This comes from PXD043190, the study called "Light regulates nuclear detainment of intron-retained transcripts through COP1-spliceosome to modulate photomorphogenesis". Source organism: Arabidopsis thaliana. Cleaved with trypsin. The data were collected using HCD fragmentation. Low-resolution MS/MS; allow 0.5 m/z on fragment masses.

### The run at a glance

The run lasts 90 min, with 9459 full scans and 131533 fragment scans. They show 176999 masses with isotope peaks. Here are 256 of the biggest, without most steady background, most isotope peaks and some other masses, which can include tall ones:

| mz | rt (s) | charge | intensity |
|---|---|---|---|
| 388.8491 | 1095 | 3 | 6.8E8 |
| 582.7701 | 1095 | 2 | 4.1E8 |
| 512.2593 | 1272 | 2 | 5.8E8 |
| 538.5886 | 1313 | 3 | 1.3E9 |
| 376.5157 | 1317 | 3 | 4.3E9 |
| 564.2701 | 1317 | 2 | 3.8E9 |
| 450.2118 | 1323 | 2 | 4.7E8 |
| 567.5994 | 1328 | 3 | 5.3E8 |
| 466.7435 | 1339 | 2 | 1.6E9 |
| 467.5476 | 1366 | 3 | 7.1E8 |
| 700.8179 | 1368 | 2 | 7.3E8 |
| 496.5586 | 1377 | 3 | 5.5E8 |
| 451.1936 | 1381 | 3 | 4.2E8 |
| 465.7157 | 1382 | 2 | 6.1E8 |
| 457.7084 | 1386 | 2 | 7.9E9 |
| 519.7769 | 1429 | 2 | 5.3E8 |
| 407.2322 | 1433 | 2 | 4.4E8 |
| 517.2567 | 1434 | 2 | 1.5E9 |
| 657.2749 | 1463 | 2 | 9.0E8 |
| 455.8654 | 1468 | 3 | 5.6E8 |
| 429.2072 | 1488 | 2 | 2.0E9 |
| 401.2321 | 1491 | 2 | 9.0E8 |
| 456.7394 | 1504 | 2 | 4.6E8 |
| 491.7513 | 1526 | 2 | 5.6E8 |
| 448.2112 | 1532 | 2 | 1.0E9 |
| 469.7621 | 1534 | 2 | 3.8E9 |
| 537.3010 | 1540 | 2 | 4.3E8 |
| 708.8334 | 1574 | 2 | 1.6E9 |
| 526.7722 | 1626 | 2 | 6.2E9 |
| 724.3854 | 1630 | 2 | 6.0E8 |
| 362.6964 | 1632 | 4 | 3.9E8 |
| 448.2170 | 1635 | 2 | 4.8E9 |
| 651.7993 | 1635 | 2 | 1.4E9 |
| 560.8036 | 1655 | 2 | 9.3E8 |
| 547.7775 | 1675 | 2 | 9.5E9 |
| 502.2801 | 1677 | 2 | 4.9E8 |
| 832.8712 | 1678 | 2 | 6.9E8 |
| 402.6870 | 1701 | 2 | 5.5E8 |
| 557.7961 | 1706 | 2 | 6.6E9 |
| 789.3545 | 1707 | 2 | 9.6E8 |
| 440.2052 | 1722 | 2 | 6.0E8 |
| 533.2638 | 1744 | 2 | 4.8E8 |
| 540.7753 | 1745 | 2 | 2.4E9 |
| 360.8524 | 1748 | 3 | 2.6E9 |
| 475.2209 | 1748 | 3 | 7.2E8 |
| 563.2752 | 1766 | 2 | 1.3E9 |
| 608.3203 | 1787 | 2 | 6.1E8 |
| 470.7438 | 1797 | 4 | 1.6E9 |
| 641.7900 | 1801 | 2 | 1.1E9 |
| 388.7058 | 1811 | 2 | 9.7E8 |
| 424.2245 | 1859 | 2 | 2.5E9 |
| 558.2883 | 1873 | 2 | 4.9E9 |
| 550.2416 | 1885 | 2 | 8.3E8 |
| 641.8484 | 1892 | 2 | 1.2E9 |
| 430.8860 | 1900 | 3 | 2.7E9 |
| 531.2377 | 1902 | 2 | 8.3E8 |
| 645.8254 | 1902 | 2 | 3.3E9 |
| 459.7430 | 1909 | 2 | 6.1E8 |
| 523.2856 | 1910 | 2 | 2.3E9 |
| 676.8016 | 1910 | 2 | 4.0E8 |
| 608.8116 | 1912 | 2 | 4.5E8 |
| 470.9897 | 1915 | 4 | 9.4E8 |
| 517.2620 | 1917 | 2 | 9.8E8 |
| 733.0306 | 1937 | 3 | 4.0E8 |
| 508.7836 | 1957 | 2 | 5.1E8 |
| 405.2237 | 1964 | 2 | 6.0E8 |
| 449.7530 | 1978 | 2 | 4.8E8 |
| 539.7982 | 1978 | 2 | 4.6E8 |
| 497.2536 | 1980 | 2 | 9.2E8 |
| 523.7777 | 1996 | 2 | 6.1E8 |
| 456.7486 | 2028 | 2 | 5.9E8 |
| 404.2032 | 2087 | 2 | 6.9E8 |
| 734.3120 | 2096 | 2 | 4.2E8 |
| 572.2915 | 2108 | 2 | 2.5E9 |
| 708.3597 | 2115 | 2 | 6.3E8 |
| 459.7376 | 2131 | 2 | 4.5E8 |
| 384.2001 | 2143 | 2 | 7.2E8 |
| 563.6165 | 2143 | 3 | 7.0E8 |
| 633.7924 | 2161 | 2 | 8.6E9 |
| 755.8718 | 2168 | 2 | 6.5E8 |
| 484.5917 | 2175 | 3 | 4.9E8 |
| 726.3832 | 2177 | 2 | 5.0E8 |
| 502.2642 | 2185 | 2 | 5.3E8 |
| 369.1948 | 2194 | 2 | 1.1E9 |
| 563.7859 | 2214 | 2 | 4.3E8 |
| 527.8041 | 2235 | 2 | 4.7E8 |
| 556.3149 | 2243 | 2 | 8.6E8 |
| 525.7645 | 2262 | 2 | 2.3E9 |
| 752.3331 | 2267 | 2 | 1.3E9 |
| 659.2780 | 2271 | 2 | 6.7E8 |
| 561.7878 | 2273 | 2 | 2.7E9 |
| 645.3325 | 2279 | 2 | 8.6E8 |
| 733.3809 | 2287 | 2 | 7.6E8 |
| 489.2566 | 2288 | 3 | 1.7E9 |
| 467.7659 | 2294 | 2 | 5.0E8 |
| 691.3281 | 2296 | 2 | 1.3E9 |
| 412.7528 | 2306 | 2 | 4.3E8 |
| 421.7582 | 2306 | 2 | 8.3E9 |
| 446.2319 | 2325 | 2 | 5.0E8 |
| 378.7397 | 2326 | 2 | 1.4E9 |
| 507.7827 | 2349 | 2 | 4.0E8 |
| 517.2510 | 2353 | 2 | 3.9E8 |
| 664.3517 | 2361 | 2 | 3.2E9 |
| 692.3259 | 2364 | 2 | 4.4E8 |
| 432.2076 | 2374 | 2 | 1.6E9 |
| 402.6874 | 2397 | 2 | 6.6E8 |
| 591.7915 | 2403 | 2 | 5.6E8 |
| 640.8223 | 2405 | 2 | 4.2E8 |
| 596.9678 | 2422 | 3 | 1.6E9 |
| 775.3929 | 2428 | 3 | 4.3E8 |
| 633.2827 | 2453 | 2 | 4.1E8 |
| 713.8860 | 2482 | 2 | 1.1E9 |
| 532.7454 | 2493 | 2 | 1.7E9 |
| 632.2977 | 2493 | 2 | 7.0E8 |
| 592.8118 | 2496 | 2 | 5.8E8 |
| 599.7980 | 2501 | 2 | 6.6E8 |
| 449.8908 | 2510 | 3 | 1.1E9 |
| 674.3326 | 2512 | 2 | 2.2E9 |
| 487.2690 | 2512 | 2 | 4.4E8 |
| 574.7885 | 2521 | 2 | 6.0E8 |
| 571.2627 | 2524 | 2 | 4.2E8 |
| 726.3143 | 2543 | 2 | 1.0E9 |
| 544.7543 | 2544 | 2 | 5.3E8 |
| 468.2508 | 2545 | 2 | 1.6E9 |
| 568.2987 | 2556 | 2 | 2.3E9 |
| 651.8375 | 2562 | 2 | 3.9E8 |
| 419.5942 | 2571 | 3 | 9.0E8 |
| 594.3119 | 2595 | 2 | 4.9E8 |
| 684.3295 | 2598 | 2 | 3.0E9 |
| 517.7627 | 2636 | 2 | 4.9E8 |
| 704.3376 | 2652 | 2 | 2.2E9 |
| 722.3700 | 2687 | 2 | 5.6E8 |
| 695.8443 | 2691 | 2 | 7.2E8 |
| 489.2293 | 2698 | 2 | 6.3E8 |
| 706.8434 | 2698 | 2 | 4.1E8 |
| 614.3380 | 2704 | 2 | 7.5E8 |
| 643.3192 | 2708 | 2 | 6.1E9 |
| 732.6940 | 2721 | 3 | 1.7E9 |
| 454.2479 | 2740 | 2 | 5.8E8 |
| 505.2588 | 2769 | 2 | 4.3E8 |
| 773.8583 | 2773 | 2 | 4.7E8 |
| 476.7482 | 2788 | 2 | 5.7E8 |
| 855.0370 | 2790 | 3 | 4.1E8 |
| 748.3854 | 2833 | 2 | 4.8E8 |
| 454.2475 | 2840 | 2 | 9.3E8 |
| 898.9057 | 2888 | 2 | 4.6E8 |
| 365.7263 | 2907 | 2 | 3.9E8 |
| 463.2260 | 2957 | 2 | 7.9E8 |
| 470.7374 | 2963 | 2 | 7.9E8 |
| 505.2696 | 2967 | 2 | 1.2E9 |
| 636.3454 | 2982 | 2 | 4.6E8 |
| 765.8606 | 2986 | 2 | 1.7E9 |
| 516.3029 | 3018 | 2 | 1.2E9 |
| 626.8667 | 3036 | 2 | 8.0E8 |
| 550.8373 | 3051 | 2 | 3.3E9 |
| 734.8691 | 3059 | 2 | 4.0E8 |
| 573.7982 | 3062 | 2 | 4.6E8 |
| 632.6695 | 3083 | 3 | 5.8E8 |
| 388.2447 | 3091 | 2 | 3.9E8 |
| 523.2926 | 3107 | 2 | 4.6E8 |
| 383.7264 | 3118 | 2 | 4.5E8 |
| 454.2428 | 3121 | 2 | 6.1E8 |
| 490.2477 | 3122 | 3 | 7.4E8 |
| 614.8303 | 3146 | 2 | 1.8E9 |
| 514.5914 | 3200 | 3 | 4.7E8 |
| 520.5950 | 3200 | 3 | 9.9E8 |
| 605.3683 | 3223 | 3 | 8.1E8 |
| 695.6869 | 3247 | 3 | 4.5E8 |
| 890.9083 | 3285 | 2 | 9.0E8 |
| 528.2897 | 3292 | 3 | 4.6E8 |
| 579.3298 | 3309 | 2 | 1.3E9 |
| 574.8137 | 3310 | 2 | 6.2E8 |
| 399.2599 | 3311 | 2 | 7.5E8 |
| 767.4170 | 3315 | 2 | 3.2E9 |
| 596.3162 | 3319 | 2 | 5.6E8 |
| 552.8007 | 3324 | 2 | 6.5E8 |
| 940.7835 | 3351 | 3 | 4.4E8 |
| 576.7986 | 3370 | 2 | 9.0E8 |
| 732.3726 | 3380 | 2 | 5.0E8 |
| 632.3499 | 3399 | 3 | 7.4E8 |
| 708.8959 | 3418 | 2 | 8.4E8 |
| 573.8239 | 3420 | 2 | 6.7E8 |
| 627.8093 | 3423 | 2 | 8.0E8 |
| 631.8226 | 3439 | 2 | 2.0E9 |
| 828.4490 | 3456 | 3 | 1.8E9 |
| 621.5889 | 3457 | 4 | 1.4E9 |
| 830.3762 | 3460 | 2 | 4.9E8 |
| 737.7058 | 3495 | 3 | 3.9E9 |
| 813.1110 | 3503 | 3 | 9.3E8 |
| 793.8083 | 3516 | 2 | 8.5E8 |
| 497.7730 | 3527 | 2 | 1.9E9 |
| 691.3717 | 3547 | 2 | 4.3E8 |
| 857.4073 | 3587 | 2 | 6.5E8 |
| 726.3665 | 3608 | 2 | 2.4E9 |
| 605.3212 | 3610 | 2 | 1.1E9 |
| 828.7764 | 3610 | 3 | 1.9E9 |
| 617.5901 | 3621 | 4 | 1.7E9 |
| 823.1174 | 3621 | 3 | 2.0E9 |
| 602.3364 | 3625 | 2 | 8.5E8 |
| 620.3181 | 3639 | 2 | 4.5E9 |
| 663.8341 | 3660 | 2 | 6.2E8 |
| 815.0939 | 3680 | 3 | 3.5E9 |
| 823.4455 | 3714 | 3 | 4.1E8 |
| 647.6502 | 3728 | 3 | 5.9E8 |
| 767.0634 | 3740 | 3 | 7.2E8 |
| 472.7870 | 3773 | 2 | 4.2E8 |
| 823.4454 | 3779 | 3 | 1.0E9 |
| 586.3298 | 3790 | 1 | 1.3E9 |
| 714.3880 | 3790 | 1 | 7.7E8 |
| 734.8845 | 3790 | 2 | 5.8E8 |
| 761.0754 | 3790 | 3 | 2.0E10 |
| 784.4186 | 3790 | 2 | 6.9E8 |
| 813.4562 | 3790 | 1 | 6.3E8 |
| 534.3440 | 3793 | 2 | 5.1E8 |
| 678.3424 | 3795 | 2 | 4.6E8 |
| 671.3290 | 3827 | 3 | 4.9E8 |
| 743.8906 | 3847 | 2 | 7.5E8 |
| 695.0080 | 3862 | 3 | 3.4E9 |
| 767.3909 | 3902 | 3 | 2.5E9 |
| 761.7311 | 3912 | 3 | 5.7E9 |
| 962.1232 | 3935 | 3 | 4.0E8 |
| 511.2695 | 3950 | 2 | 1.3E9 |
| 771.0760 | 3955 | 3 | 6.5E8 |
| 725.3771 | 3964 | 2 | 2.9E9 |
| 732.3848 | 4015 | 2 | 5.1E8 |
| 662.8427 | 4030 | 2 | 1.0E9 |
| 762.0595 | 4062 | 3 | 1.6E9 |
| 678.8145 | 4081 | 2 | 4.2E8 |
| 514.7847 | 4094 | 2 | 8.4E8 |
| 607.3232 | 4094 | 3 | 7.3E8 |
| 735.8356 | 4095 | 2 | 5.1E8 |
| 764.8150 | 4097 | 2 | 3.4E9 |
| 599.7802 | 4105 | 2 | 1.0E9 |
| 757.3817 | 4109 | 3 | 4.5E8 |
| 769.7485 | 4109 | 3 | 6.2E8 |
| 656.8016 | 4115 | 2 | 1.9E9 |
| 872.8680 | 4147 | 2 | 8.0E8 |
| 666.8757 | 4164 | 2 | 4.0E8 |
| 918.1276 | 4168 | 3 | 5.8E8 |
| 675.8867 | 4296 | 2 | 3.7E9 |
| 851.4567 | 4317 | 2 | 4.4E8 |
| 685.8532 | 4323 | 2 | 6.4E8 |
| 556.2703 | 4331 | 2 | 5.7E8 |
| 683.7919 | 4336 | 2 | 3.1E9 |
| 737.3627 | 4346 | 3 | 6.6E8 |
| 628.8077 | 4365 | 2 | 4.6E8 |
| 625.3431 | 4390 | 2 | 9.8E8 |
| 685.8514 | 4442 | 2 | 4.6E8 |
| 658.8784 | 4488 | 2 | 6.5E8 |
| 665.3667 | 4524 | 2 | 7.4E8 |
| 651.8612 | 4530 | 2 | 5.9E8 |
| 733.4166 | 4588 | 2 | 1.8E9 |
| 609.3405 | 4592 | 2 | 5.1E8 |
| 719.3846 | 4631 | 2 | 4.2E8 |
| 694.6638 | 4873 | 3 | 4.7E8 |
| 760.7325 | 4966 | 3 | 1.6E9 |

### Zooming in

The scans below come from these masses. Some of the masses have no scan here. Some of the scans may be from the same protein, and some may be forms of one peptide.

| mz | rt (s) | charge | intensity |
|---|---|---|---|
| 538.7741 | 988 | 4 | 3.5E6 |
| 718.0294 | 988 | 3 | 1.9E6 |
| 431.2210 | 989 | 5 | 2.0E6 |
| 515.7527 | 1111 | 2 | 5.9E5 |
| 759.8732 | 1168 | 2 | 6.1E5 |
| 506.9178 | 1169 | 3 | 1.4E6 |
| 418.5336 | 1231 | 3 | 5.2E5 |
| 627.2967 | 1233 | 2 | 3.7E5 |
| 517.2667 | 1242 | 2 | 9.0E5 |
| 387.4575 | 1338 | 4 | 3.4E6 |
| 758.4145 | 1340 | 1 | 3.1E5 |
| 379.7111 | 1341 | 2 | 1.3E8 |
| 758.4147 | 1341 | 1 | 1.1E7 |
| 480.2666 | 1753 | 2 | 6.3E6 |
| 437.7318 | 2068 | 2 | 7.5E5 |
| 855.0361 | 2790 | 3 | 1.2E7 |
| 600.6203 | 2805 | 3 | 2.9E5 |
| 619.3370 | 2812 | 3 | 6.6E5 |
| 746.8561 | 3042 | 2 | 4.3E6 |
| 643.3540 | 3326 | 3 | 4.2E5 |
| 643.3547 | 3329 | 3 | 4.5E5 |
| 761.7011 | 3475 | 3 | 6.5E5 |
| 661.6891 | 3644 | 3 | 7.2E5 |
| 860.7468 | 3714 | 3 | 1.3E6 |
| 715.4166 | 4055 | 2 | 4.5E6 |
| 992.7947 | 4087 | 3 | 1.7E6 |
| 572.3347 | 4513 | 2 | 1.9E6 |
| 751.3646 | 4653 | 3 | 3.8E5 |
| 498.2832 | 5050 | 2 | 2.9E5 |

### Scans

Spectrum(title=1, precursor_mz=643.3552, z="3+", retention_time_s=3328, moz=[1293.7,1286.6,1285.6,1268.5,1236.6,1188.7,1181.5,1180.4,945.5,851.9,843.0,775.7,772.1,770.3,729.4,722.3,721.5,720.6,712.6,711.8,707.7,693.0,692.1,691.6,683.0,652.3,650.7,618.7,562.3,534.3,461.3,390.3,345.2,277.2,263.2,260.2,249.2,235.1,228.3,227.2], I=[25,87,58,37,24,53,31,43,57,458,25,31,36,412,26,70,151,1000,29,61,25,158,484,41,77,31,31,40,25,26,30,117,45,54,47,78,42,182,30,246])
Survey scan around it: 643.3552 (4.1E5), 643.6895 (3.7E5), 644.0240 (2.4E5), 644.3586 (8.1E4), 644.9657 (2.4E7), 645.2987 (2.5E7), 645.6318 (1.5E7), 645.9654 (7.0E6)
Call: LLYVGPPNETDREAILK 99%
From: Calmodulin-interacting protein 111 (CIP111, Q9LET7)
Assignments: 720.6: y_13(2+), 692.1: y_12(2+), 851.9: y_15(2+), 770.3: y_14(2+), 227.2: b_2, 390.3: b_3, 260.2: y_2, 683.0: y_12-H2O(2+), 1285.6: y_11, 945.5: y_8, 1188.7: y_10, 461.3: a_4, 729.4: y_6

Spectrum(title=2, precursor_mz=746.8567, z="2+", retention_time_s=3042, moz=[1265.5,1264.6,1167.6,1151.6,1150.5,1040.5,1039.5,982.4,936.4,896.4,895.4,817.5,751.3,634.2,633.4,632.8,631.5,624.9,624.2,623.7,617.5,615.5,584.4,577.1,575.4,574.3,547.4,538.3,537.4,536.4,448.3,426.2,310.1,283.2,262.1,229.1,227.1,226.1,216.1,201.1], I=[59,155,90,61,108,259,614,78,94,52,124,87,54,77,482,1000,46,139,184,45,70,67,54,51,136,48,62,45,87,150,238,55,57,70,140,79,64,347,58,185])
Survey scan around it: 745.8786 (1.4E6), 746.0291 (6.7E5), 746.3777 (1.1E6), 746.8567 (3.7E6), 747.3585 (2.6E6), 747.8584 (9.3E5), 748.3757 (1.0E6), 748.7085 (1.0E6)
Call: EVPQGSGSGFVWDK 99%
From: Protease Do-like 1, chloroplastic (DEGP1, O22609)
Assignments: 632.8: y_12(2+), 1039.5: y_10, 1040.5: y_10+i, 448.3: y_3, 201.1: a_2, 624.2: y_12-H2O(2+) or y_12-NH3(2+), 1264.6: y_12, 262.1: y_2, 575.4: y_11-H2O(2+), 895.4: y_8, 1150.5: y_11-NH3, 1167.6: y_11, 229.1: b_2, 982.4: y_9, 547.4: y_4, 1151.6: y_11-NH3+i, 1265.5: y_12+i, 426.2: a_4, 584.4: y_11(2+), 751.3: y_6, 896.4: y_8+i

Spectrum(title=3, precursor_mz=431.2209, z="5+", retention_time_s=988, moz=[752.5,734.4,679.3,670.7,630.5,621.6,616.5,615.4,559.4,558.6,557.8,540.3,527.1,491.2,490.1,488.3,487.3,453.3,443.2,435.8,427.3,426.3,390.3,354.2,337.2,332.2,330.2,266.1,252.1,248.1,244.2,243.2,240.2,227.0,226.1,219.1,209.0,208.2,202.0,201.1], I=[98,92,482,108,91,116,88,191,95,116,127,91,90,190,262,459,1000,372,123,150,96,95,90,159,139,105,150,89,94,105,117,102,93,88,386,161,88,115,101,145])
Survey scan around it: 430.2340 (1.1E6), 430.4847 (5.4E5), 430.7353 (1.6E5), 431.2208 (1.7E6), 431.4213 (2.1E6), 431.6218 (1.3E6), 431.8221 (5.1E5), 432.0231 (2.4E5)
Call: ISGGQPQQPQQHNHKPSQR 99%
From: Trihelix transcription factor GT-2 (GT-2, Q39117)
Assignments: 487.3: y_4, 679.3: y_11(2+), 453.3: y_11(3+), 615.4: y_5, 201.1: b_2, 443.2: b_5, 752.5: y_6, 426.3: b_5-NH3, 240.2: b_3-H2O, 540.3: b_6, 630.5: y_10(2+), 390.3: y_3, 616.5: y_5+i

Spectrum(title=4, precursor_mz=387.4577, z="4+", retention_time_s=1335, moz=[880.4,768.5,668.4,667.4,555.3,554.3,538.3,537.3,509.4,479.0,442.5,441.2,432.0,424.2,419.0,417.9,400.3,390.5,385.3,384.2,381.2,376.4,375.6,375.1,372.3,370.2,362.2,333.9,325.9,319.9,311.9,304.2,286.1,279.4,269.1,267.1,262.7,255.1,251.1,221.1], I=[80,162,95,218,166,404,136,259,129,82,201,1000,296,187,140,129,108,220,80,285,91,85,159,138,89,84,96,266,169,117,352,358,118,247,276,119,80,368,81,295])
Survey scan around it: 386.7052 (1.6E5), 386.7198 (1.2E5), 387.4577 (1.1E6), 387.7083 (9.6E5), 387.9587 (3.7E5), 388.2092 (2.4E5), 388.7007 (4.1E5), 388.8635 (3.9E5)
Call: INREHETLIHER 99%
From: Trihelix transcription factor GT-2 (GT-2, Q39117)
Assignments: 441.2: y_3, 554.3: y_4, 304.2: y_2, 221.1: y_3(2+), 384.2: b_3, 537.3: y_4-NH3, 390.5: b_6(2+), 667.4: y_5, 424.2: y_3-NH3, 555.3: y_4+i, 768.5: y_6, 286.1: y_2-H2O, 668.4: y_5+i, 381.2: b_6-H2O(2+), 385.3: b_3+i, 880.4: b_7

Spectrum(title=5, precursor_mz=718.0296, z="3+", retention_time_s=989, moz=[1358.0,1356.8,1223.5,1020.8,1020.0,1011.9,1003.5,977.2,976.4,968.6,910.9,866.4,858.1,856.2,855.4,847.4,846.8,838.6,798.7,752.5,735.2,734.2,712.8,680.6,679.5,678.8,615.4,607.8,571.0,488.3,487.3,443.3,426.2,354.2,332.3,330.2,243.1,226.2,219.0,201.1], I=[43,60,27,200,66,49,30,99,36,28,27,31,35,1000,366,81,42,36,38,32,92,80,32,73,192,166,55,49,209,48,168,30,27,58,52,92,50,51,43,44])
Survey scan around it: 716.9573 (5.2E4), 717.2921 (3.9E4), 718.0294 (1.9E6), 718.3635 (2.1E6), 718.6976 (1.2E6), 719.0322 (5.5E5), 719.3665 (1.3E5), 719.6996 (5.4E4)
Same neutral mass as scan 3, in a different charge state and at about the same time. Shared peaks include that scan's b_2, b_5, y_4, y_5, y_6 and y_11(2+).
Call: ISGGQPQQPQQHNHKPSQR 99%
From: Trihelix transcription factor GT-2 (GT-2, Q39117)
Assignments: 855.4: y_14(2+), 571.0: y_14(3+), 487.3: y_4, 678.8: y_11(2+), 847.4: y_14-NH3(2+), 1020.0: y_18(2+), 1356.8: y_11, 615.4: y_5, 488.3: y_4+i, 201.1: b_2, 976.4: y_17(2+), 752.5: y_6, 866.4: y_7, 443.3: b_5, 426.2: b_5-NH3

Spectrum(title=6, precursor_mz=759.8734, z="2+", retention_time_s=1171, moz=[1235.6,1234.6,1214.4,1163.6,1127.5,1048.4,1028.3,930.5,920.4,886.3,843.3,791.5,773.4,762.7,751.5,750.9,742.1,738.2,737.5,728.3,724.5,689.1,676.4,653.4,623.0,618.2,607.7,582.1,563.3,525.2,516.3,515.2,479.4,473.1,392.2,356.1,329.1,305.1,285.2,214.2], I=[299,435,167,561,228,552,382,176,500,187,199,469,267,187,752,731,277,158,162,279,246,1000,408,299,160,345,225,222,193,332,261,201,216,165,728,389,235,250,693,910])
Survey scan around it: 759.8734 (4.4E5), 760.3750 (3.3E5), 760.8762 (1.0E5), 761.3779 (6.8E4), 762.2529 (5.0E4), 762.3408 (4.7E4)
Call: AAAAADKEDGGAVSSAK 99%
From: Translocase of chloroplast 159, chloroplastic (TOC159, O81283)
Assignments: 689.1: y_15(2+), 214.2: b_3, 750.9: precursor-H2O(2+), 392.2: y_4, 285.2: b_4, 1163.6: y_12, 1048.4: y_11, 920.4: y_10, 791.5: y_9, 1234.6: y_13, 676.4: y_8, 356.1: b_5, 1028.3: b_12, 618.2: y_13(2+), 525.2: y_11(2+), 653.4: y_14(2+), 1235.6: y_13+i, 728.3: b_8, 773.4: y_9-H2O, 305.1: y_3, 724.5: y_16(2+), 1127.5: b_13, 607.7: b_14(2+), 582.1: b_7-NH3 or y_12(2+), 479.4: b_11(2+), 843.3: b_9, 1214.4: b_14

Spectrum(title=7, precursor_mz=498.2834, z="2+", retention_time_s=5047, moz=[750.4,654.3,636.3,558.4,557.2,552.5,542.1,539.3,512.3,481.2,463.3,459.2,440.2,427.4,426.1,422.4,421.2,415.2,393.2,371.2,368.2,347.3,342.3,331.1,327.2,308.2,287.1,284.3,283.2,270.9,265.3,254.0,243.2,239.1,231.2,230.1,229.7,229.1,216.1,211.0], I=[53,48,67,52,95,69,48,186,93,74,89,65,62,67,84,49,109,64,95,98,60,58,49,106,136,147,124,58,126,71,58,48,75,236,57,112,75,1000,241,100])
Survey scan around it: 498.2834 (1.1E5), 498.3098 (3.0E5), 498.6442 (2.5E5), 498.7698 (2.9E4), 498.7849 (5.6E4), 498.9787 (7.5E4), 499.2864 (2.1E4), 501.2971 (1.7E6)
Call: SGAMPLPLPL 99%
From: Trihelix transcription factor GT-2 (GT-2, Q39117)
Assignments: 229.1: y_2, 216.1: b_3, 539.3: b_6-H2O, 421.2: y_4-H2O, 211.0: y_2-H2O, 557.2: b_6, 426.1: b_5-H2O, 552.5: y_5, 636.3: b_7-H2O, 342.3: y_3, 654.3: b_7

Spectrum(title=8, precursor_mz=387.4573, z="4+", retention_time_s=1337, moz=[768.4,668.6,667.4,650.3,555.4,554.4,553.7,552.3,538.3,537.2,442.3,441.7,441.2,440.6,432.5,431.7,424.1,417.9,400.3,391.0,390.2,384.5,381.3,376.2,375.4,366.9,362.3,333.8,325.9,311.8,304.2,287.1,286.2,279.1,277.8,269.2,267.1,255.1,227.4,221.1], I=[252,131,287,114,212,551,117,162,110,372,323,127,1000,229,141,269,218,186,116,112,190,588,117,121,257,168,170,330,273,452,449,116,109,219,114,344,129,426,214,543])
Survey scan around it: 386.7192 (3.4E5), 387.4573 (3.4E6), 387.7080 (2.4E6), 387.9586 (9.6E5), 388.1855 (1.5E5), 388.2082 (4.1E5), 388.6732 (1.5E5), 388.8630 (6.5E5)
Same precursor as scan 4 and at about the same time. Recurring here: that scan's b_6(2+), y_2, y_3, y_3(2+), y_4, y_5 and y_6.
Call: INREHETLIHER 99%
From: Trihelix transcription factor GT-2 (GT-2, Q39117)
Assignments: 441.2: y_3, 384.5: b_3 or y_6(2+), 554.4: y_4, 221.1: y_3(2+), 304.2: y_2, 667.4: y_5, 325.9: b_5(2+), 768.4: y_6, 424.1: y_3-NH3, 555.4: y_4+i, 390.2: b_6(2+), 668.6: y_5+i, 381.3: b_6-H2O(2+), 553.7: b_9(2+), 287.1: y_2-NH3, 277.8: y_4(2+), 650.3: b_5, 286.2: y_2-H2O

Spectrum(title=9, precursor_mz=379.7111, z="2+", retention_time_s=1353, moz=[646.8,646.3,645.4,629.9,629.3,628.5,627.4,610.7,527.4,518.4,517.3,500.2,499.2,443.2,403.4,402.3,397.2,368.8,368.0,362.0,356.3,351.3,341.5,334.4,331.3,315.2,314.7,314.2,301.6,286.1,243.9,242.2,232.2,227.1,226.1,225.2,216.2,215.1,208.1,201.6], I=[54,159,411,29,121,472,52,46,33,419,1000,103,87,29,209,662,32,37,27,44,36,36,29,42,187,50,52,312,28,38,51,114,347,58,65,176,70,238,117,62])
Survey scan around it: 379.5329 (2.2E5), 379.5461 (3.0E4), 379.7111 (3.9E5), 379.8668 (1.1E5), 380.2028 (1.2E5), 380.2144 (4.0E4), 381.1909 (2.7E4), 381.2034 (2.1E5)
Call: LQDAVGR 99%
From: DENN domain and WD repeat-containing protein SCD1 (SCD1, Q8RXA7)
Assignments: 517.3: y_5, 402.3: y_4, 518.4: y_5+i, 645.4: y_6, 232.2: y_2, 314.2: y_3-NH3 or y_6-H2O(2+), 215.1: y_2-NH3, 403.4: y_4+i, 331.3: y_3, 225.2: b_2-NH3, 646.3: y_6+i, 242.2: b_2, 500.2: y_5-NH3, 627.4: y_6-H2O, 527.4: b_5

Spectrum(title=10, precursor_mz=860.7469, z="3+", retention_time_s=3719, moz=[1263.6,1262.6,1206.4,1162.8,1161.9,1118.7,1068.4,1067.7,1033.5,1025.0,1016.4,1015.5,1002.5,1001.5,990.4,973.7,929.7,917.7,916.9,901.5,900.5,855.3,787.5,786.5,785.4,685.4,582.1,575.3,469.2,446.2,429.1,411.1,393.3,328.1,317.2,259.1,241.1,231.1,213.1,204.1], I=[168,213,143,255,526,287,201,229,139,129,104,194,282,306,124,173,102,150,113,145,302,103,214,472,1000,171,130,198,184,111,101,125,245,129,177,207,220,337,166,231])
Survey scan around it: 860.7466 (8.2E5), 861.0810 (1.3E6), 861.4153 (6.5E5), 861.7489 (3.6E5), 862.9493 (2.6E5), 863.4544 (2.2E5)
Call: EESTSTLREPSTGGFTDPLEEIGK 99%
From: Auxilin-related protein 2 (At4g12770, Q0WQ57)
Assignments: 785.4: y_7, 1161.9: y_22(2+), 786.5: y_7+i, 231.1: a_2, 1001.5: y_9, 900.5: y_8, 393.3: y_7(2+), 204.1: y_2, 1067.7: y_20(2+), 241.1: b_2-H2O, 1262.6: y_12, 259.1: b_2, 575.3: y_5, 1015.5: b_9-H2O, 317.2: y_3, 973.7: y_18(2+), 1263.6: y_12+i, 901.5: y_8+i, 1033.5: b_9, 328.1: b_3-H2O, 916.9: y_17(2+), 446.2: y_4, 429.1: b_4-H2O

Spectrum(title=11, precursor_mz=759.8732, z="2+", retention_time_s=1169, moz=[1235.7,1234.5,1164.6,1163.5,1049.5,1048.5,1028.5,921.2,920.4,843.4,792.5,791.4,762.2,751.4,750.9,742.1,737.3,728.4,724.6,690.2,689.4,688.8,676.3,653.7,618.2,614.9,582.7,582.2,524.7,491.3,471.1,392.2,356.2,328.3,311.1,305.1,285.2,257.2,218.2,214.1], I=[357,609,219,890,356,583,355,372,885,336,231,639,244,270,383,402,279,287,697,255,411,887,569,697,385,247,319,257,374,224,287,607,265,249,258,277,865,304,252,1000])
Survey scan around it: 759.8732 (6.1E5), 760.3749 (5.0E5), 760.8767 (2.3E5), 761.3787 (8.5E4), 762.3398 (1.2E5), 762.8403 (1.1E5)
The same precursor as scan 6 and at about the same time. Recurring here: scan 6's y_8, y_9, y_10, y_11, y_12, y_13, y_15(2+) and y_16(2+).
Call: AAAAADKEDGGAVSSAK 99%
From: Translocase of chloroplast 159, chloroplastic (TOC159, O81283)
Assignments: 214.1: b_3, 1163.5: y_12, 688.8: y_15(2+), 920.4: y_10, 285.2: b_4, 724.6: y_16(2+), 791.4: y_9, 1234.5: y_13, 392.2: y_4, 1048.5: y_11, 676.3: y_8, 750.9: precursor-H2O(2+), 524.7: y_11(2+), 921.2: y_10+i, 1049.5: y_11+i, 1028.5: b_12, 843.4: b_9, 471.1: b_6, 728.4: b_8, 305.1: y_3, 356.2: b_5, 582.2: b_7-NH3 or y_12(2+), 218.2: y_2, 328.3: a_5, 792.5: y_9+i, 491.3: y_5, 1164.6: y_12+i

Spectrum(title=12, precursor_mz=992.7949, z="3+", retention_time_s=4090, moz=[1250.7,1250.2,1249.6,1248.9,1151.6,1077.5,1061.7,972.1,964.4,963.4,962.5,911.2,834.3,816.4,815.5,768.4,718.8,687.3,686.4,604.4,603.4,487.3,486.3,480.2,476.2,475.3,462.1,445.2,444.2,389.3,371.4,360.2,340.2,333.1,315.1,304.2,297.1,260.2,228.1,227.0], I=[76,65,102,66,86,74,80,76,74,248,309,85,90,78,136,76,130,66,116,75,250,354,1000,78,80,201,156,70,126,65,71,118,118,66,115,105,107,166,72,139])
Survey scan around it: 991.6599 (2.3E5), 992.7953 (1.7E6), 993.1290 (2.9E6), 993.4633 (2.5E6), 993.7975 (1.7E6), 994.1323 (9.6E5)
Call: SASSM[Oxidation]PVYDKPVYDDEDVFESIPELK 90%
From: Auxilin-related protein 2 (At4g12770, Q0WQ57) (or a close relative)
Assignments: 486.3: y_4, 487.3: y_4+i, 962.5: y_8, 260.2: y_2, 462.1: b_5-H2O, 815.5: y_7, 686.4: y_6, 315.1: b_4-H2O, 1249.6: y_21(2+), 911.2: y_23(3+), 1061.7: y_9, 816.4: y_7+i, 480.2: b_5, 768.4: y_13(2+), 687.3: y_6+i, 333.1: b_4, 389.3: y_3

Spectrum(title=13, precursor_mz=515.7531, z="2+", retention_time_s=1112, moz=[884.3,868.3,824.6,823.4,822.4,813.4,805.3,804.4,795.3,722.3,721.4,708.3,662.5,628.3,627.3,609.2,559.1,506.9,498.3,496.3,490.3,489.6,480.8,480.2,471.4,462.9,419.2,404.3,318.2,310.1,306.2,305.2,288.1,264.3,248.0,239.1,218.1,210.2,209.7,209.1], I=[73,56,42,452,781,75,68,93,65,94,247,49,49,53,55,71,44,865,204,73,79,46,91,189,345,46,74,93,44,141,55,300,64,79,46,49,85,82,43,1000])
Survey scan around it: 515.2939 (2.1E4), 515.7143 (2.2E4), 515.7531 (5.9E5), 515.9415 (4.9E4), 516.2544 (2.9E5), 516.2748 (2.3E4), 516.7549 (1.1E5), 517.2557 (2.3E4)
Call: AHTGEMVSAK 99%
From: Polyadenylate-binding protein RBP45B (RBP45B, Q9SAB3)
Assignments: 209.1: b_2, 506.9: precursor-H2O(2+), 822.4: y_8, 823.4: y_8+i, 471.4: y_9-H2O(2+), 305.2: y_3, 721.4: y_7, 480.2: y_9(2+), 310.1: b_3, 722.3: y_7+i, 804.4: y_8-H2O, 404.3: y_4, 218.1: y_2, 813.4: b_8, 884.3: b_9, 496.3: b_5, 609.2: b_6-H2O, 795.3: b_8-H2O, 288.1: y_3-NH3, 627.3: b_6, 708.3: b_7-H2O

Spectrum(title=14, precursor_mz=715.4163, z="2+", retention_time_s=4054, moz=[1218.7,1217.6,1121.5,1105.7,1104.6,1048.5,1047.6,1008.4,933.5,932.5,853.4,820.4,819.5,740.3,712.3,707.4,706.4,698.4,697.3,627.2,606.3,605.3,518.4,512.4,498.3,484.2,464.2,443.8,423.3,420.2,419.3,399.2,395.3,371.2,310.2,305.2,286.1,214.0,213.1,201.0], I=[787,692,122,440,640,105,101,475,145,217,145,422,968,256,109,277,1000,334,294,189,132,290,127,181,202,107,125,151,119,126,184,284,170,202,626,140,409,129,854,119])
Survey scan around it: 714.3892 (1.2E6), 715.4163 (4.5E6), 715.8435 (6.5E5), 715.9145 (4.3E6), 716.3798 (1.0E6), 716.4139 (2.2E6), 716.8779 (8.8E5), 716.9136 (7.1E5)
Call: LVLGDIITSVNGTK 99%
From: Protease Do-like 1, chloroplastic (DEGP1, O22609)
Assignments: 819.5: y_8, 213.1: b_2, 1217.6: y_12, 1104.6: y_11, 1105.7: y_11+i, 820.4: y_8+i, 605.3: y_6, 932.5: y_9, 498.3: b_5, 419.3: y_4, 933.5: y_9+i, 305.2: y_3, 606.3: y_6+i, 518.4: y_5, 1047.6: y_10

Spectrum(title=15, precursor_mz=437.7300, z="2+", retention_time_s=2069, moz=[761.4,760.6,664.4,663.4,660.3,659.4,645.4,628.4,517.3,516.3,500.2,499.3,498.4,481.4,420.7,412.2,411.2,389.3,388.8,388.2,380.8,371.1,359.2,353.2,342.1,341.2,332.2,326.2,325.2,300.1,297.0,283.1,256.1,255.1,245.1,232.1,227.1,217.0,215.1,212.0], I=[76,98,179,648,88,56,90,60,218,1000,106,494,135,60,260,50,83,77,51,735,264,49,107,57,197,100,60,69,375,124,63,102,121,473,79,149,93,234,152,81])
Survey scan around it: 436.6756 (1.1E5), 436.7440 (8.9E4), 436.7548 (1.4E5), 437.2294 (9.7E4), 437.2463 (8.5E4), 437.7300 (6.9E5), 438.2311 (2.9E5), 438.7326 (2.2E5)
Call: NPFQGVGR 95%
From: Plant UBX domain-containing protein 5 (PUX5, Q7Y175)
Assignments: 516.3: y_5, 388.2: y_4, 663.4: y_6, 499.3: y_5-NH3, 380.8: y_7(2+), 517.3: y_5+i, 342.1: b_3-NH3, 664.4: y_6+i, 215.1: y_2-NH3, 232.1: y_2, 359.2: b_3, 500.2: y_5-NH3+i, 341.2: b_3-H2O, 760.6: y_7, 645.4: y_6-H2O, 212.0: b_2, 332.2: y_6(2+), 371.1: y_4-NH3

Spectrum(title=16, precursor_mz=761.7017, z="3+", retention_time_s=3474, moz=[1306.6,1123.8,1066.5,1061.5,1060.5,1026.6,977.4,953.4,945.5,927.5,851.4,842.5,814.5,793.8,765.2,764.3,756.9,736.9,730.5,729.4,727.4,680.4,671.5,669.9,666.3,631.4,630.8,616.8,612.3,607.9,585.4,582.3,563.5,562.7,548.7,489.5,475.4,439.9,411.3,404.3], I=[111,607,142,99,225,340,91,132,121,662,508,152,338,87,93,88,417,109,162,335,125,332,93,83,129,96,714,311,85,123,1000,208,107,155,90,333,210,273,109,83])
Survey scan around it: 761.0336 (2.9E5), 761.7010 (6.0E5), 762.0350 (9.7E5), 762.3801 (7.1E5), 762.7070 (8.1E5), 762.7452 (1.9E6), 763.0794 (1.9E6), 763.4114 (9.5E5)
Call: TDHSSVHGGVFVDTDPLDSLGK 90%
From: Auxilin-related protein 2 (At4g12770, Q0WQ57)
Assignments: 729.4: y_7, 489.5: b_10(2+), 439.9: b_9(2+), 1060.5: y_10, 730.5: y_7+i, 562.7: b_11(2+), 945.5: y_9, 1306.6: y_12, 411.3: b_8(2+), 1061.5: y_10+i, 977.4: b_10, 764.3: b_7, 612.3: b_12(2+), 404.3: y_4, 669.9: b_13(2+)

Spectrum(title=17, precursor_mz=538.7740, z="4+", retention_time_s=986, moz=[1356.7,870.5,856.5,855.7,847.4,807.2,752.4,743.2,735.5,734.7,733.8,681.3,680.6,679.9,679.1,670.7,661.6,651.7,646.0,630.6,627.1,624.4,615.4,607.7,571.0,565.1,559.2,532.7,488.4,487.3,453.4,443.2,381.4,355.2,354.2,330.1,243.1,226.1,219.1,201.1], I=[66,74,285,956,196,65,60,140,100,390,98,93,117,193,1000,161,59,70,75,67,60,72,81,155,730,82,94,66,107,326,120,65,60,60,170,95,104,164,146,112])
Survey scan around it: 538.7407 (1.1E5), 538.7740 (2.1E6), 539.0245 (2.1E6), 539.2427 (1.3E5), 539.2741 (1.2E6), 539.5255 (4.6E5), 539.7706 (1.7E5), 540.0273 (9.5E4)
Same neutral mass as scan 5, at another charge and at about the same time. The peaks in common include that scan's b_5, y_4, y_5, y_6, y_11, y_11(2+), y_14(2+) and y_14(3+).
Call: ISGGQPQQPQQHNHKPSQR 99%
From: Trihelix transcription factor GT-2 (GT-2, Q39117)
Assignments: 679.1: y_11(2+), 855.7: y_14(2+), 571.0: y_14(3+), 487.3: y_4, 743.2: y_12(2+), 680.6: y_18(3+), 201.1: b_2, 488.4: y_4+i, 733.8: y_12-H2O(2+), 615.4: y_5, 651.7: y_17(3+), 630.6: y_10(2+), 1356.7: y_11, 443.2: b_5, 807.2: y_13(2+), 752.4: y_6

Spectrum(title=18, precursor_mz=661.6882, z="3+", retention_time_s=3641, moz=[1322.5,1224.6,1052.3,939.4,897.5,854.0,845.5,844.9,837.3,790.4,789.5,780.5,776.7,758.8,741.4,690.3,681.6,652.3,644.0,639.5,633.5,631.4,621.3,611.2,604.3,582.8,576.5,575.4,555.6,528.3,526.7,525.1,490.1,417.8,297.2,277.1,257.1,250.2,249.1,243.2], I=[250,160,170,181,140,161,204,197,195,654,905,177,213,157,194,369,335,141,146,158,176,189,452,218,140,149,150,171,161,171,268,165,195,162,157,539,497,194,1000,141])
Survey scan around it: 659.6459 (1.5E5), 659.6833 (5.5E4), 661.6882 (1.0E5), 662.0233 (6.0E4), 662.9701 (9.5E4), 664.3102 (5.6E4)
Call: YLEPTSQLLTRPVLDTH 99%
From: Translocase of chloroplast 159, chloroplastic (TOC159, O81283)
Assignments: 249.1: a_2, 789.5: y_14(2+), 277.1: b_2, 257.1: y_2, 690.3: y_12(2+), 681.6: y_6 or y_12-H2O(2+), 526.7: y_9(2+) or y_14(3+), 844.9: y_15-H2O(2+), 837.3: y_7, 780.5: y_14-H2O(2+), 854.0: y_15(2+), 582.8: y_10(2+), 243.2: y_4(2+), 652.3: b_11(2+), 604.3: b_5

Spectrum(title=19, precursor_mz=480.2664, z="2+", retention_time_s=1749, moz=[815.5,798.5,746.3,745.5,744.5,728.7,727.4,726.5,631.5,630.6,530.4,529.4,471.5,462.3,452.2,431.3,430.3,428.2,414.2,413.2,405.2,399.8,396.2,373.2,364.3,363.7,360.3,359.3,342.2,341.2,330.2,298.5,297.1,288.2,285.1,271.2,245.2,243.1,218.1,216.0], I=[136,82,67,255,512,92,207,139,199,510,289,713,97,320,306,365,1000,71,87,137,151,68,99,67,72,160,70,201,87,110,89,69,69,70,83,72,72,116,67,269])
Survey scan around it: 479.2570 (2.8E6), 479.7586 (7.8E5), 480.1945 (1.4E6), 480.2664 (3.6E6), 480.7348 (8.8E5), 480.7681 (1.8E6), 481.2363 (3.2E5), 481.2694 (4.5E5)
Call: SGANTVAAIR 99%
From: Bifunctional L-3-cyanoalanine synthase/cysteine synthase C1, mitochondrial (CYSC1, Q9S757)
Assignments: 430.3: y_4, 529.4: y_5, 744.5: y_7, 630.6: y_6, 216.0: b_3, 745.5: y_7+i, 359.3: y_3, 631.5: y_6+i, 726.5: y_7-H2O, 413.2: b_5-H2O, 815.5: y_8, 341.2: y_3-H2O, 471.5: precursor-H2O(2+), 330.2: b_4, 798.5: y_8-NH3, 271.2: y_2-NH3, 360.3: y_3+i, 288.2: y_2

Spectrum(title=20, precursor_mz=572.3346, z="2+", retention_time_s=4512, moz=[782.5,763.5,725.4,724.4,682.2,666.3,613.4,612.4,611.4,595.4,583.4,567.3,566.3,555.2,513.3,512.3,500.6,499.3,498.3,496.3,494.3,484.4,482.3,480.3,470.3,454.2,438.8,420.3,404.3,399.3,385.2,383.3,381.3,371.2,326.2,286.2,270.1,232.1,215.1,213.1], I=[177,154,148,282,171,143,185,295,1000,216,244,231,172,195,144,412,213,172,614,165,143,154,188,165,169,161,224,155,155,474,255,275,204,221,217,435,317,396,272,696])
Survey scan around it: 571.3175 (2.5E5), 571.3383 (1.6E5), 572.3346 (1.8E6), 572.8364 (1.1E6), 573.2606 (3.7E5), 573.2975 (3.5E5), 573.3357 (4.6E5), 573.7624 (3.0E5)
Relative to scan 14, the neutral mass is about 286.16 Da lighter. Shared peaks include scan 14's b_2 and b_5. Moved by the same mass: that scan's y_5 to 232.1 (y_2 here).
Call: LVLGDIITSVN 99%
From: Protease Do-like 1, chloroplastic (DEGP1, O22609)
Assignments: 611.4: b_6, 213.1: b_2, 498.3: b_5, 232.1: y_2, 612.4: b_6+i, 724.4: b_7, 383.3: b_4, 583.4: a_6, 326.2: b_3, 499.3: b_5+i, 470.3: a_5, 480.3: b_5-H2O, 420.3: y_4, 725.4: b_7+i

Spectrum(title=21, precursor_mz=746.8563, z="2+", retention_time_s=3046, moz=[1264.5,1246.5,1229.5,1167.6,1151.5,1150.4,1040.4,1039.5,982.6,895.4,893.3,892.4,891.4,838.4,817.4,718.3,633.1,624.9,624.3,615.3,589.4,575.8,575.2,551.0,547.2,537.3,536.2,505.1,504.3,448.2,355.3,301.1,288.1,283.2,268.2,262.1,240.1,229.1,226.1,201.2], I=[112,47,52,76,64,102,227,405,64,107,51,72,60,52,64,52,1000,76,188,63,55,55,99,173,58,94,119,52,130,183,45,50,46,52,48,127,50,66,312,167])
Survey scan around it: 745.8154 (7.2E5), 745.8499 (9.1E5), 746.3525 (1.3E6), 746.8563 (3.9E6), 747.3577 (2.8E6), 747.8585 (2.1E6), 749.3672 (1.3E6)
The same precursor as scan 2 and at about the same time. Recurring here: scan 2's y_3, y_4, y_8, y_9, y_10, y_11, y_12 and y_12(2+).
Call: EVPQGSGSGFVWDK 99%
From: Protease Do-like 1, chloroplastic (DEGP1, O22609)
Assignments: 633.1: y_12(2+), 1039.5: y_10, 1040.4: y_10+i, 448.2: y_3, 201.2: a_2, 262.1: y_2, 1264.5: y_12, 895.4: y_8, 1150.4: y_11-NH3, 575.2: y_11-H2O(2+), 1167.6: y_11, 229.1: b_2, 982.6: y_9, 1151.5: y_11-NH3+i, 547.2: y_4, 838.4: y_7, 1246.5: y_12-H2O

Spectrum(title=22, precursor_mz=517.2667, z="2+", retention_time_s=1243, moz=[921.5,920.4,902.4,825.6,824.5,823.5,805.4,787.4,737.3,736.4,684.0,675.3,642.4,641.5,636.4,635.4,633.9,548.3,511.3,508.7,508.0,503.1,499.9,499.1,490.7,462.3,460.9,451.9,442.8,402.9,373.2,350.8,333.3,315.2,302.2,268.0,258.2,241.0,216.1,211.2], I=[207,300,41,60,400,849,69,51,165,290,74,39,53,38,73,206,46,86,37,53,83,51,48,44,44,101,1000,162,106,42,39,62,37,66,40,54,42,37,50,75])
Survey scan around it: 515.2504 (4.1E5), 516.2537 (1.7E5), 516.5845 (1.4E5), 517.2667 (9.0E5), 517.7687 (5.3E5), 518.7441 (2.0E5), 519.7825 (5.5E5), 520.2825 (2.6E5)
Call: IPSTSSQSAR 99%
From: Auxilin-related protein 2 (At4g12770, Q0WQ57) (or a close relative)
Assignments: 460.9: y_9(2+), 823.5: y_8, 824.5: y_8+i, 920.4: y_9, 736.4: y_7, 921.5: y_9+i, 635.4: y_6, 737.3: y_7+i, 451.9: y_9-H2O(2+), 548.3: y_5, 508.0: precursor-H2O(2+), 211.2: b_2, 636.4: y_6+i, 805.4: y_8-H2O, 315.2: y_3-H2O, 333.3: y_3

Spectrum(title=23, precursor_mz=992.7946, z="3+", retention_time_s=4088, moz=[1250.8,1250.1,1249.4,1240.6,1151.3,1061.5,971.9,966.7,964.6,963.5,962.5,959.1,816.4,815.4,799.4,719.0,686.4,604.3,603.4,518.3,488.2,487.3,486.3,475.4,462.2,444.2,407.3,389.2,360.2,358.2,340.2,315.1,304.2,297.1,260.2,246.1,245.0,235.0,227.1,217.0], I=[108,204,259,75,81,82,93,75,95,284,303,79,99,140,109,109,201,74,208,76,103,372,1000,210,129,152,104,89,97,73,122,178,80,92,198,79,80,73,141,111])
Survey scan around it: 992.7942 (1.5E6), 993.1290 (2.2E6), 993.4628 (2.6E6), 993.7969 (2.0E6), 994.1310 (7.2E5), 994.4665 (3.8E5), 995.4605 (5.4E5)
Same precursor as scan 12 and at about the same time. The peaks in common include scan 12's y_2, y_3, y_4, y_6, y_7, y_8, y_9 and y_21(2+).
Call: SASSM[Oxidation]PVYDKPVYDDEDVFESIPELK 90%
From: Auxilin-related protein 2 (At4g12770, Q0WQ57) (or a close relative)
Assignments: 486.3: y_4, 487.3: y_4+i, 962.5: y_8, 1249.4: y_21(2+), 686.4: y_6, 260.2: y_2, 315.1: b_4-H2O, 815.4: y_7, 462.2: b_5-H2O, 389.2: y_3, 1061.5: y_9, 1151.3: y_19(2+), 246.1: b_3

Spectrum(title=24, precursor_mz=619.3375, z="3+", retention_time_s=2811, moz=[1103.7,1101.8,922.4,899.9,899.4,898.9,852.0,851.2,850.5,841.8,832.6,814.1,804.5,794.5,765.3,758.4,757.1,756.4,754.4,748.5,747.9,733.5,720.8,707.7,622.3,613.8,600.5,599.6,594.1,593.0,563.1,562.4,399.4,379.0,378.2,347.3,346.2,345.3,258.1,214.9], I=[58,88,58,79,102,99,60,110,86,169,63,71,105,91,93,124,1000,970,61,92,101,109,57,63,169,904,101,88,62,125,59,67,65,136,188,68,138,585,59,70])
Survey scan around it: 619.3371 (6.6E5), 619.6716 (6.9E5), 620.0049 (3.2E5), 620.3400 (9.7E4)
Call: RLEISRPSLADASDIGR 99%
From: hypothetical protein (AT9943_LOCUS22923, A0A7G2FIF1)
Assignments: 756.4: b_14(2+), 345.3: y_3, 378.2: b_6(2+), 841.8: b_16(2+) or y_16-H2O(2+), 733.5: y_7, 804.5: y_8, 600.5: y_6-H2O, 599.6: b_5, 1101.8: y_11, 850.5: y_16(2+), 562.4: b_10(2+), 399.4: b_3, 832.6: b_16-H2O(2+)

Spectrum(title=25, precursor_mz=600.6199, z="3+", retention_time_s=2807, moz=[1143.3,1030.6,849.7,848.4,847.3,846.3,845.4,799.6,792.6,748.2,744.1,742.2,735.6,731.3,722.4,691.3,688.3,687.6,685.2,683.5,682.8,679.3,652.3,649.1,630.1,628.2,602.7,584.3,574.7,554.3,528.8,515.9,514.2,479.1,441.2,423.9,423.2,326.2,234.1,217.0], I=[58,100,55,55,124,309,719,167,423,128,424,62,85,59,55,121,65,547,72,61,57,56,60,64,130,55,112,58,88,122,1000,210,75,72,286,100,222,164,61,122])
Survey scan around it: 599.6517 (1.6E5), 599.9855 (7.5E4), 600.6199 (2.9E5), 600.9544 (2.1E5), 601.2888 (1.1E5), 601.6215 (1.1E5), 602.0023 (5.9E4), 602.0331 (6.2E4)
Call: TDPLDDIGKPGPDMNSK 99%
From: a variant or close relative of Auxilin-related protein 2 (At4g12770, Q0WQ57)
Assignments: 528.8: y_15(3+), 845.4: y_8, 687.6: y_13(2+), 744.1: y_14(2+), 792.6: y_15(2+), 846.3: y_8+i, 423.2: y_8(2+), 515.9: y_10(2+), 630.1: y_12(2+), 748.2: y_7, 217.0: b_2, 691.3: y_6, 1030.6: y_10, 514.2: a_5, 479.1: y_4, 234.1: y_2, 652.3: b_13-H2O(2+), 731.3: y_7-NH3

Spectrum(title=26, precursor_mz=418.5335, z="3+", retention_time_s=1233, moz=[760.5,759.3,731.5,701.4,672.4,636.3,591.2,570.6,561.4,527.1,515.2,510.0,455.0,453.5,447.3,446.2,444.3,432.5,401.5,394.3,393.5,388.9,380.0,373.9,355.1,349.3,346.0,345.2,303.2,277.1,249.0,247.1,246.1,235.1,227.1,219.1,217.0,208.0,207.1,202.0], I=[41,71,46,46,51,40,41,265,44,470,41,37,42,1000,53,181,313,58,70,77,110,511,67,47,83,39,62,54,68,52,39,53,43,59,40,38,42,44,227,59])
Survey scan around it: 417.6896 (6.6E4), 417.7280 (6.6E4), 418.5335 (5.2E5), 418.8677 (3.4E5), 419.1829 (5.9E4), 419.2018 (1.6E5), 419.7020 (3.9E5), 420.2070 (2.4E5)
Call: GGSFESSRPSSR 99%
From: Auxilin-related protein 2 (At4g12770, Q0WQ57)
Assignments: 453.5: y_8(2+) or b_9(2+), 388.9: y_7(2+), 527.1: y_9(2+), 444.3: b_9-H2O(2+) or y_8-H2O(2+), 570.6: y_10(2+), 446.2: y_4, 202.0: b_3, 345.2: y_6(2+), 447.3: y_4+i

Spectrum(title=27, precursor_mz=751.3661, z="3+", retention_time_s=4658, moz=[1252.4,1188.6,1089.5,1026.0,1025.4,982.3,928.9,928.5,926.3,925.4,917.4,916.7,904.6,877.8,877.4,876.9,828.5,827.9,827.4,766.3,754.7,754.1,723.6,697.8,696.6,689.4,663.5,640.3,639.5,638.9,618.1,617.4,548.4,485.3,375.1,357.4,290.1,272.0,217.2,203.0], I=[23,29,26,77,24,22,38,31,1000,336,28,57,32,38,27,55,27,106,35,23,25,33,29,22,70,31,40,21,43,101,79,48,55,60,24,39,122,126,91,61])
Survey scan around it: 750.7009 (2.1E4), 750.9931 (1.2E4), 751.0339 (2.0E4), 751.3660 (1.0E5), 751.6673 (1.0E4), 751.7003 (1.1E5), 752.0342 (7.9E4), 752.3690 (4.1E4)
Call: SDSLPVFDDLGRDGDDLLFR 99%
From: Auxilin-related protein 2 (At4g12770, Q0WQ57)
Assignments: 925.4: y_16(2+), 272.0: b_3-H2O, 290.1: b_3, 827.9: y_14(2+), 638.9: y_11(2+), 696.6: y_12(2+), 203.0: b_2, 876.9: y_15(2+), 548.4: y_4, 663.5: y_5, 754.1: y_13(2+), 982.3: y_17(2+)

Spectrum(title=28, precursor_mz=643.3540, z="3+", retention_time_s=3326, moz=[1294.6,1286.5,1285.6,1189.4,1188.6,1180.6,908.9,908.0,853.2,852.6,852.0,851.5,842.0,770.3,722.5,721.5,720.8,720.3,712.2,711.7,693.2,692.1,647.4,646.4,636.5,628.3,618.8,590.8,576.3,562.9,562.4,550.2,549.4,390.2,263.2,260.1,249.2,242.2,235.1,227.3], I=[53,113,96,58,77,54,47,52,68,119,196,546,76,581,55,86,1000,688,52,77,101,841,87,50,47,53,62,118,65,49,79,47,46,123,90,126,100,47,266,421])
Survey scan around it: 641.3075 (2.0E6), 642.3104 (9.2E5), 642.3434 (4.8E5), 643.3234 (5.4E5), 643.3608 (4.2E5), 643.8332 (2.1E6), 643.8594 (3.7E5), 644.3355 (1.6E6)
Same precursor as scan 1 and at about the same time. Shared peaks include that scan's b_3, y_2, y_10, y_11, y_12(2+), y_13(2+), y_14(2+) and y_15(2+).
Call: LLYVGPPNETDREAILK 99%
From: Calmodulin-interacting protein 111 (CIP111, Q9LET7)
Assignments: 720.8: y_13(2+), 692.1: y_12(2+), 770.3: y_14(2+), 851.5: y_15(2+), 227.3: b_2, 260.1: y_2, 390.2: b_3, 1285.6: y_11, 1188.6: y_10, 908.0: y_16(2+), 242.2: y_2-H2O

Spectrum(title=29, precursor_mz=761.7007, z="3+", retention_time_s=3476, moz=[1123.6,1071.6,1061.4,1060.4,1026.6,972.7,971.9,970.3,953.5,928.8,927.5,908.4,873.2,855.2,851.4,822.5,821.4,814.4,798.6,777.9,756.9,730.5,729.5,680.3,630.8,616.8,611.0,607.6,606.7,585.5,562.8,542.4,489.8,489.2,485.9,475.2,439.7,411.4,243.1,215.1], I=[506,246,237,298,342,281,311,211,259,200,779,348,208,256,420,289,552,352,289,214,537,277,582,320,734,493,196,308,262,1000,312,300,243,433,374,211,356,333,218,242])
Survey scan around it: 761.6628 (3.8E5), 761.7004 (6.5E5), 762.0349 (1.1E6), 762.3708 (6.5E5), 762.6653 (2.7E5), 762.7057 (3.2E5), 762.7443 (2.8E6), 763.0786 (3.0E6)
Same precursor as scan 16 and at about the same time. Shared peaks include scan 16's b_8(2+), b_9(2+), b_10(2+), b_11(2+), y_7 and y_10.
Call: TDHSSVHGGVFVDTDPLDSLGK 90%
From: Auxilin-related protein 2 (At4g12770, Q0WQ57)
Assignments: 729.5: y_7, 821.4: b_8, 489.2: b_10(2+), 439.7: b_9(2+), 411.4: b_8(2+), 562.8: b_11(2+), 1060.4: y_10, 822.5: b_8+i, 730.5: y_7+i, 1061.4: y_10+i, 777.9: b_15(2+)

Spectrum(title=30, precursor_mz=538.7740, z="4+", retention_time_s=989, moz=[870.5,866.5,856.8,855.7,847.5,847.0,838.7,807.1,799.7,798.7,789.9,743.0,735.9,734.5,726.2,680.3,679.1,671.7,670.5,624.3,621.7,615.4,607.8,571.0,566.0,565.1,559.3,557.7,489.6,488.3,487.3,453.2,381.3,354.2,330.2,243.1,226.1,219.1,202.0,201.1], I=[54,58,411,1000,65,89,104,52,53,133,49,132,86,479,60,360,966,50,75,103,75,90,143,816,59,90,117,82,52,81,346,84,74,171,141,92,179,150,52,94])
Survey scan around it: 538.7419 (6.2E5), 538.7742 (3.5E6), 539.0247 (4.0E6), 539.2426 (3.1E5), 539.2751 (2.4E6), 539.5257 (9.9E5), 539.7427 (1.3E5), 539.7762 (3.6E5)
Same precursor as scan 17 and at about the same time. Shared peaks include that scan's b_2, y_4, y_5, y_11(2+), y_12(2+), y_13(2+), y_14(2+) and y_14(3+).
Call: ISGGQPQQPQQHNHKPSQR 99%
From: Trihelix transcription factor GT-2 (GT-2, Q39117)
Assignments: 855.7: y_14(2+), 679.1: y_11(2+), 571.0: y_14(3+), 487.3: y_4, 743.0: y_12(2+), 201.1: b_2, 615.4: y_5, 453.2: y_11(3+), 488.3: y_4+i, 866.5: y_7, 807.1: y_13(2+)

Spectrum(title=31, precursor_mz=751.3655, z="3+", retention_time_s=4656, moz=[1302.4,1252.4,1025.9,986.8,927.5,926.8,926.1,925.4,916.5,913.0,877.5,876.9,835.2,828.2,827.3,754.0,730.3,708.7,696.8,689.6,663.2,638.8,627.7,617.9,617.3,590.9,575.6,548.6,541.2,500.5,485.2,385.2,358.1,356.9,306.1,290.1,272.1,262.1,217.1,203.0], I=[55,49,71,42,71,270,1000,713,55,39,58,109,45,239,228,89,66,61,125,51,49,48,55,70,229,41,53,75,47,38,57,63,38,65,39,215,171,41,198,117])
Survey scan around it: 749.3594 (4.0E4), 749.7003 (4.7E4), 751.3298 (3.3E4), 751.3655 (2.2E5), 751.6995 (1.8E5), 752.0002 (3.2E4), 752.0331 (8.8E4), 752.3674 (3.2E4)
Same precursor as scan 27 and at about the same time. Recurring here: that scan's b_2, b_3, y_5, y_11(2+), y_12(2+), y_13(2+), y_15(2+) and y_16(2+).
Call: SDSLPVFDDLGRDGDDLLFR 99%
From: Auxilin-related protein 2 (At4g12770, Q0WQ57)
Assignments: 925.4: y_16(2+), 617.3: y_16(3+), 827.3: y_14(2+), 290.1: b_3, 272.1: b_3-H2O, 696.8: y_12(2+), 203.0: b_2, 876.9: y_15(2+), 754.0: y_13(2+), 385.2: b_4-H2O, 1302.4: b_12, 916.5: y_16-H2O(2+), 663.2: y_5, 638.8: y_11(2+), 835.2: y_7, 262.1: a_3

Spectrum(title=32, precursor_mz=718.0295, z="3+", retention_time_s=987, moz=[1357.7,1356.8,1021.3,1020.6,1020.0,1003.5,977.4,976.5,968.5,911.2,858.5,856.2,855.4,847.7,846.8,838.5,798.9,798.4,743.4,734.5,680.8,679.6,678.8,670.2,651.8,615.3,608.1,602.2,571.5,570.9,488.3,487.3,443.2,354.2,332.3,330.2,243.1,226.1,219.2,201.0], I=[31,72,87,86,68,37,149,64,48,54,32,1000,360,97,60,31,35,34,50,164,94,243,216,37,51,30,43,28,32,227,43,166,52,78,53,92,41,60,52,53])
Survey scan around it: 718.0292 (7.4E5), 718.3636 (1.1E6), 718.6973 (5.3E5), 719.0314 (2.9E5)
The same neutral mass as scan 17, in a different charge state and at about the same time. Shared peaks include scan 17's b_2, b_5, y_4, y_5, y_11, y_11(2+), y_14(2+) and y_14(3+).
Call: ISGGQPQQPQQHNHKPSQR 90%
From: Trihelix transcription factor GT-2 (GT-2, Q39117)
Assignments: 855.4: y_14(2+), 570.9: y_14(3+), 678.8: y_11(2+), 487.3: y_4, 1021.3: b_10, 1356.8: y_11, 1020.0: y_18(2+), 976.5: y_17(2+), 201.0: b_2, 443.2: b_5, 488.3: y_4+i, 1357.7: y_11+i, 615.3: y_5

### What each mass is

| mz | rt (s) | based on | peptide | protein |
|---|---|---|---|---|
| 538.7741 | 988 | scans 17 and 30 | ISGGQPQQPQQHNHKPSQR | GT-2 |
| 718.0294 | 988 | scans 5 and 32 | ISGGQPQQPQQHNHKPSQR | GT-2 |
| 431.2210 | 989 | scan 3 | ISGGQPQQPQQHNHKPSQR | GT-2 |
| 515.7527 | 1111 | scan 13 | AHTGEMVSAK | RBP45B |
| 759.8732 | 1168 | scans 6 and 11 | AAAAADKEDGGAVSSAK | TOC159 |
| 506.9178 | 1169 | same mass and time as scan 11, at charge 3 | AAAAADKEDGGAVSSAK | TOC159 |
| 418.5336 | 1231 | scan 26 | GGSFESSRPSSR | At4g12770 |
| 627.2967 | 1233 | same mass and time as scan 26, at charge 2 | GGSFESSRPSSR | At4g12770 |
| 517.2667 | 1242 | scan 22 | IPSTSSQSAR | At4g12770 (or a close relative) |
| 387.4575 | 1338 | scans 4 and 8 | INREHETLIHER | GT-2 |
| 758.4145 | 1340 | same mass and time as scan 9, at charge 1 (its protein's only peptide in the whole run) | LQDAVGR | SCD1 (rests on one peptide) |
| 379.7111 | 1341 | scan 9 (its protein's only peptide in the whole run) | LQDAVGR | SCD1 (rests on one peptide) |
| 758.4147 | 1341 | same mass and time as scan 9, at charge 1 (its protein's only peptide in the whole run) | LQDAVGR | SCD1 (rests on one peptide) |
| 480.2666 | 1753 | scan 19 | SGANTVAAIR | CYSC1 |
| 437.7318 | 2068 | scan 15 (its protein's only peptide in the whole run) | NPFQGVGR | PUX5 (rests on one peptide) |
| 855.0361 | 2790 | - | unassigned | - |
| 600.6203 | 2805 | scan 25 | TDPLDDIGKPGPDMNSK | a variant or close relative of At4g12770 |
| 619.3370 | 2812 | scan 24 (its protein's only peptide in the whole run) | RLEISRPSLADASDIGR | hypothetical protein (A0A7G2FIF1) (rests on one peptide) |
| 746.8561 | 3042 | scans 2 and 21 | EVPQGSGSGFVWDK | DEGP1 |
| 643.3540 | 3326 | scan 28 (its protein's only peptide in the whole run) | LLYVGPPNETDREAILK | CIP111 (rests on one peptide) |
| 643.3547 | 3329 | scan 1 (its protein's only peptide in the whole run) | LLYVGPPNETDREAILK | CIP111 (rests on one peptide) |
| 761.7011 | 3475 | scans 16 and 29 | TDHSSVHGGVFVDTDPLDSLGK | At4g12770 |
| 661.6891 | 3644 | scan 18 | YLEPTSQLLTRPVLDTH | TOC159 |
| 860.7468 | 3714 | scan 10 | EESTSTLREPSTGGFTDPLEEIGK | At4g12770 |
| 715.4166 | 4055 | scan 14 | LVLGDIITSVNGTK | DEGP1 |
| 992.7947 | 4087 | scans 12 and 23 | SASSM[Oxidation]PVYDKPVYDDEDVFESIPELK | At4g12770 (or a close relative) |
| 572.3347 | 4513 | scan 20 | LVLGDIITSVN | DEGP1 |
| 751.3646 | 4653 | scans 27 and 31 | SDSLPVFDDLGRDGDDLLFR | At4g12770 |
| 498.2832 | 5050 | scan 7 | SGAMPLPLPL | GT-2 |

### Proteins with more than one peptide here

- Scans 2, 14, 20 and 21: 3 peptides of Protease Do-like 1, chloroplastic (DEGP1, O22609). These scans cover residues 151-164 and 382-395 of its 439 residues.
- Scans 3, 4, 5, 7, 8, 17, 30 and 32: 3 peptides of Trihelix transcription factor GT-2 (GT-2, Q39117). These scans cover residues 309-320, 337-355 and 490-499 of its 575 residues.
- Scans 6, 11 and 18: 2 peptides of Translocase of chloroplast 159, chloroplastic (TOC159, O81283). These scans cover residues 33-49 and 1249-1265 of its 1503 residues.
- Scans 10, 12, 16, 22, 23, 25, 26, 27, 29 and 31: 7 peptides of Auxilin-related protein 2 (At4g12770, Q0WQ57) or of its close relatives.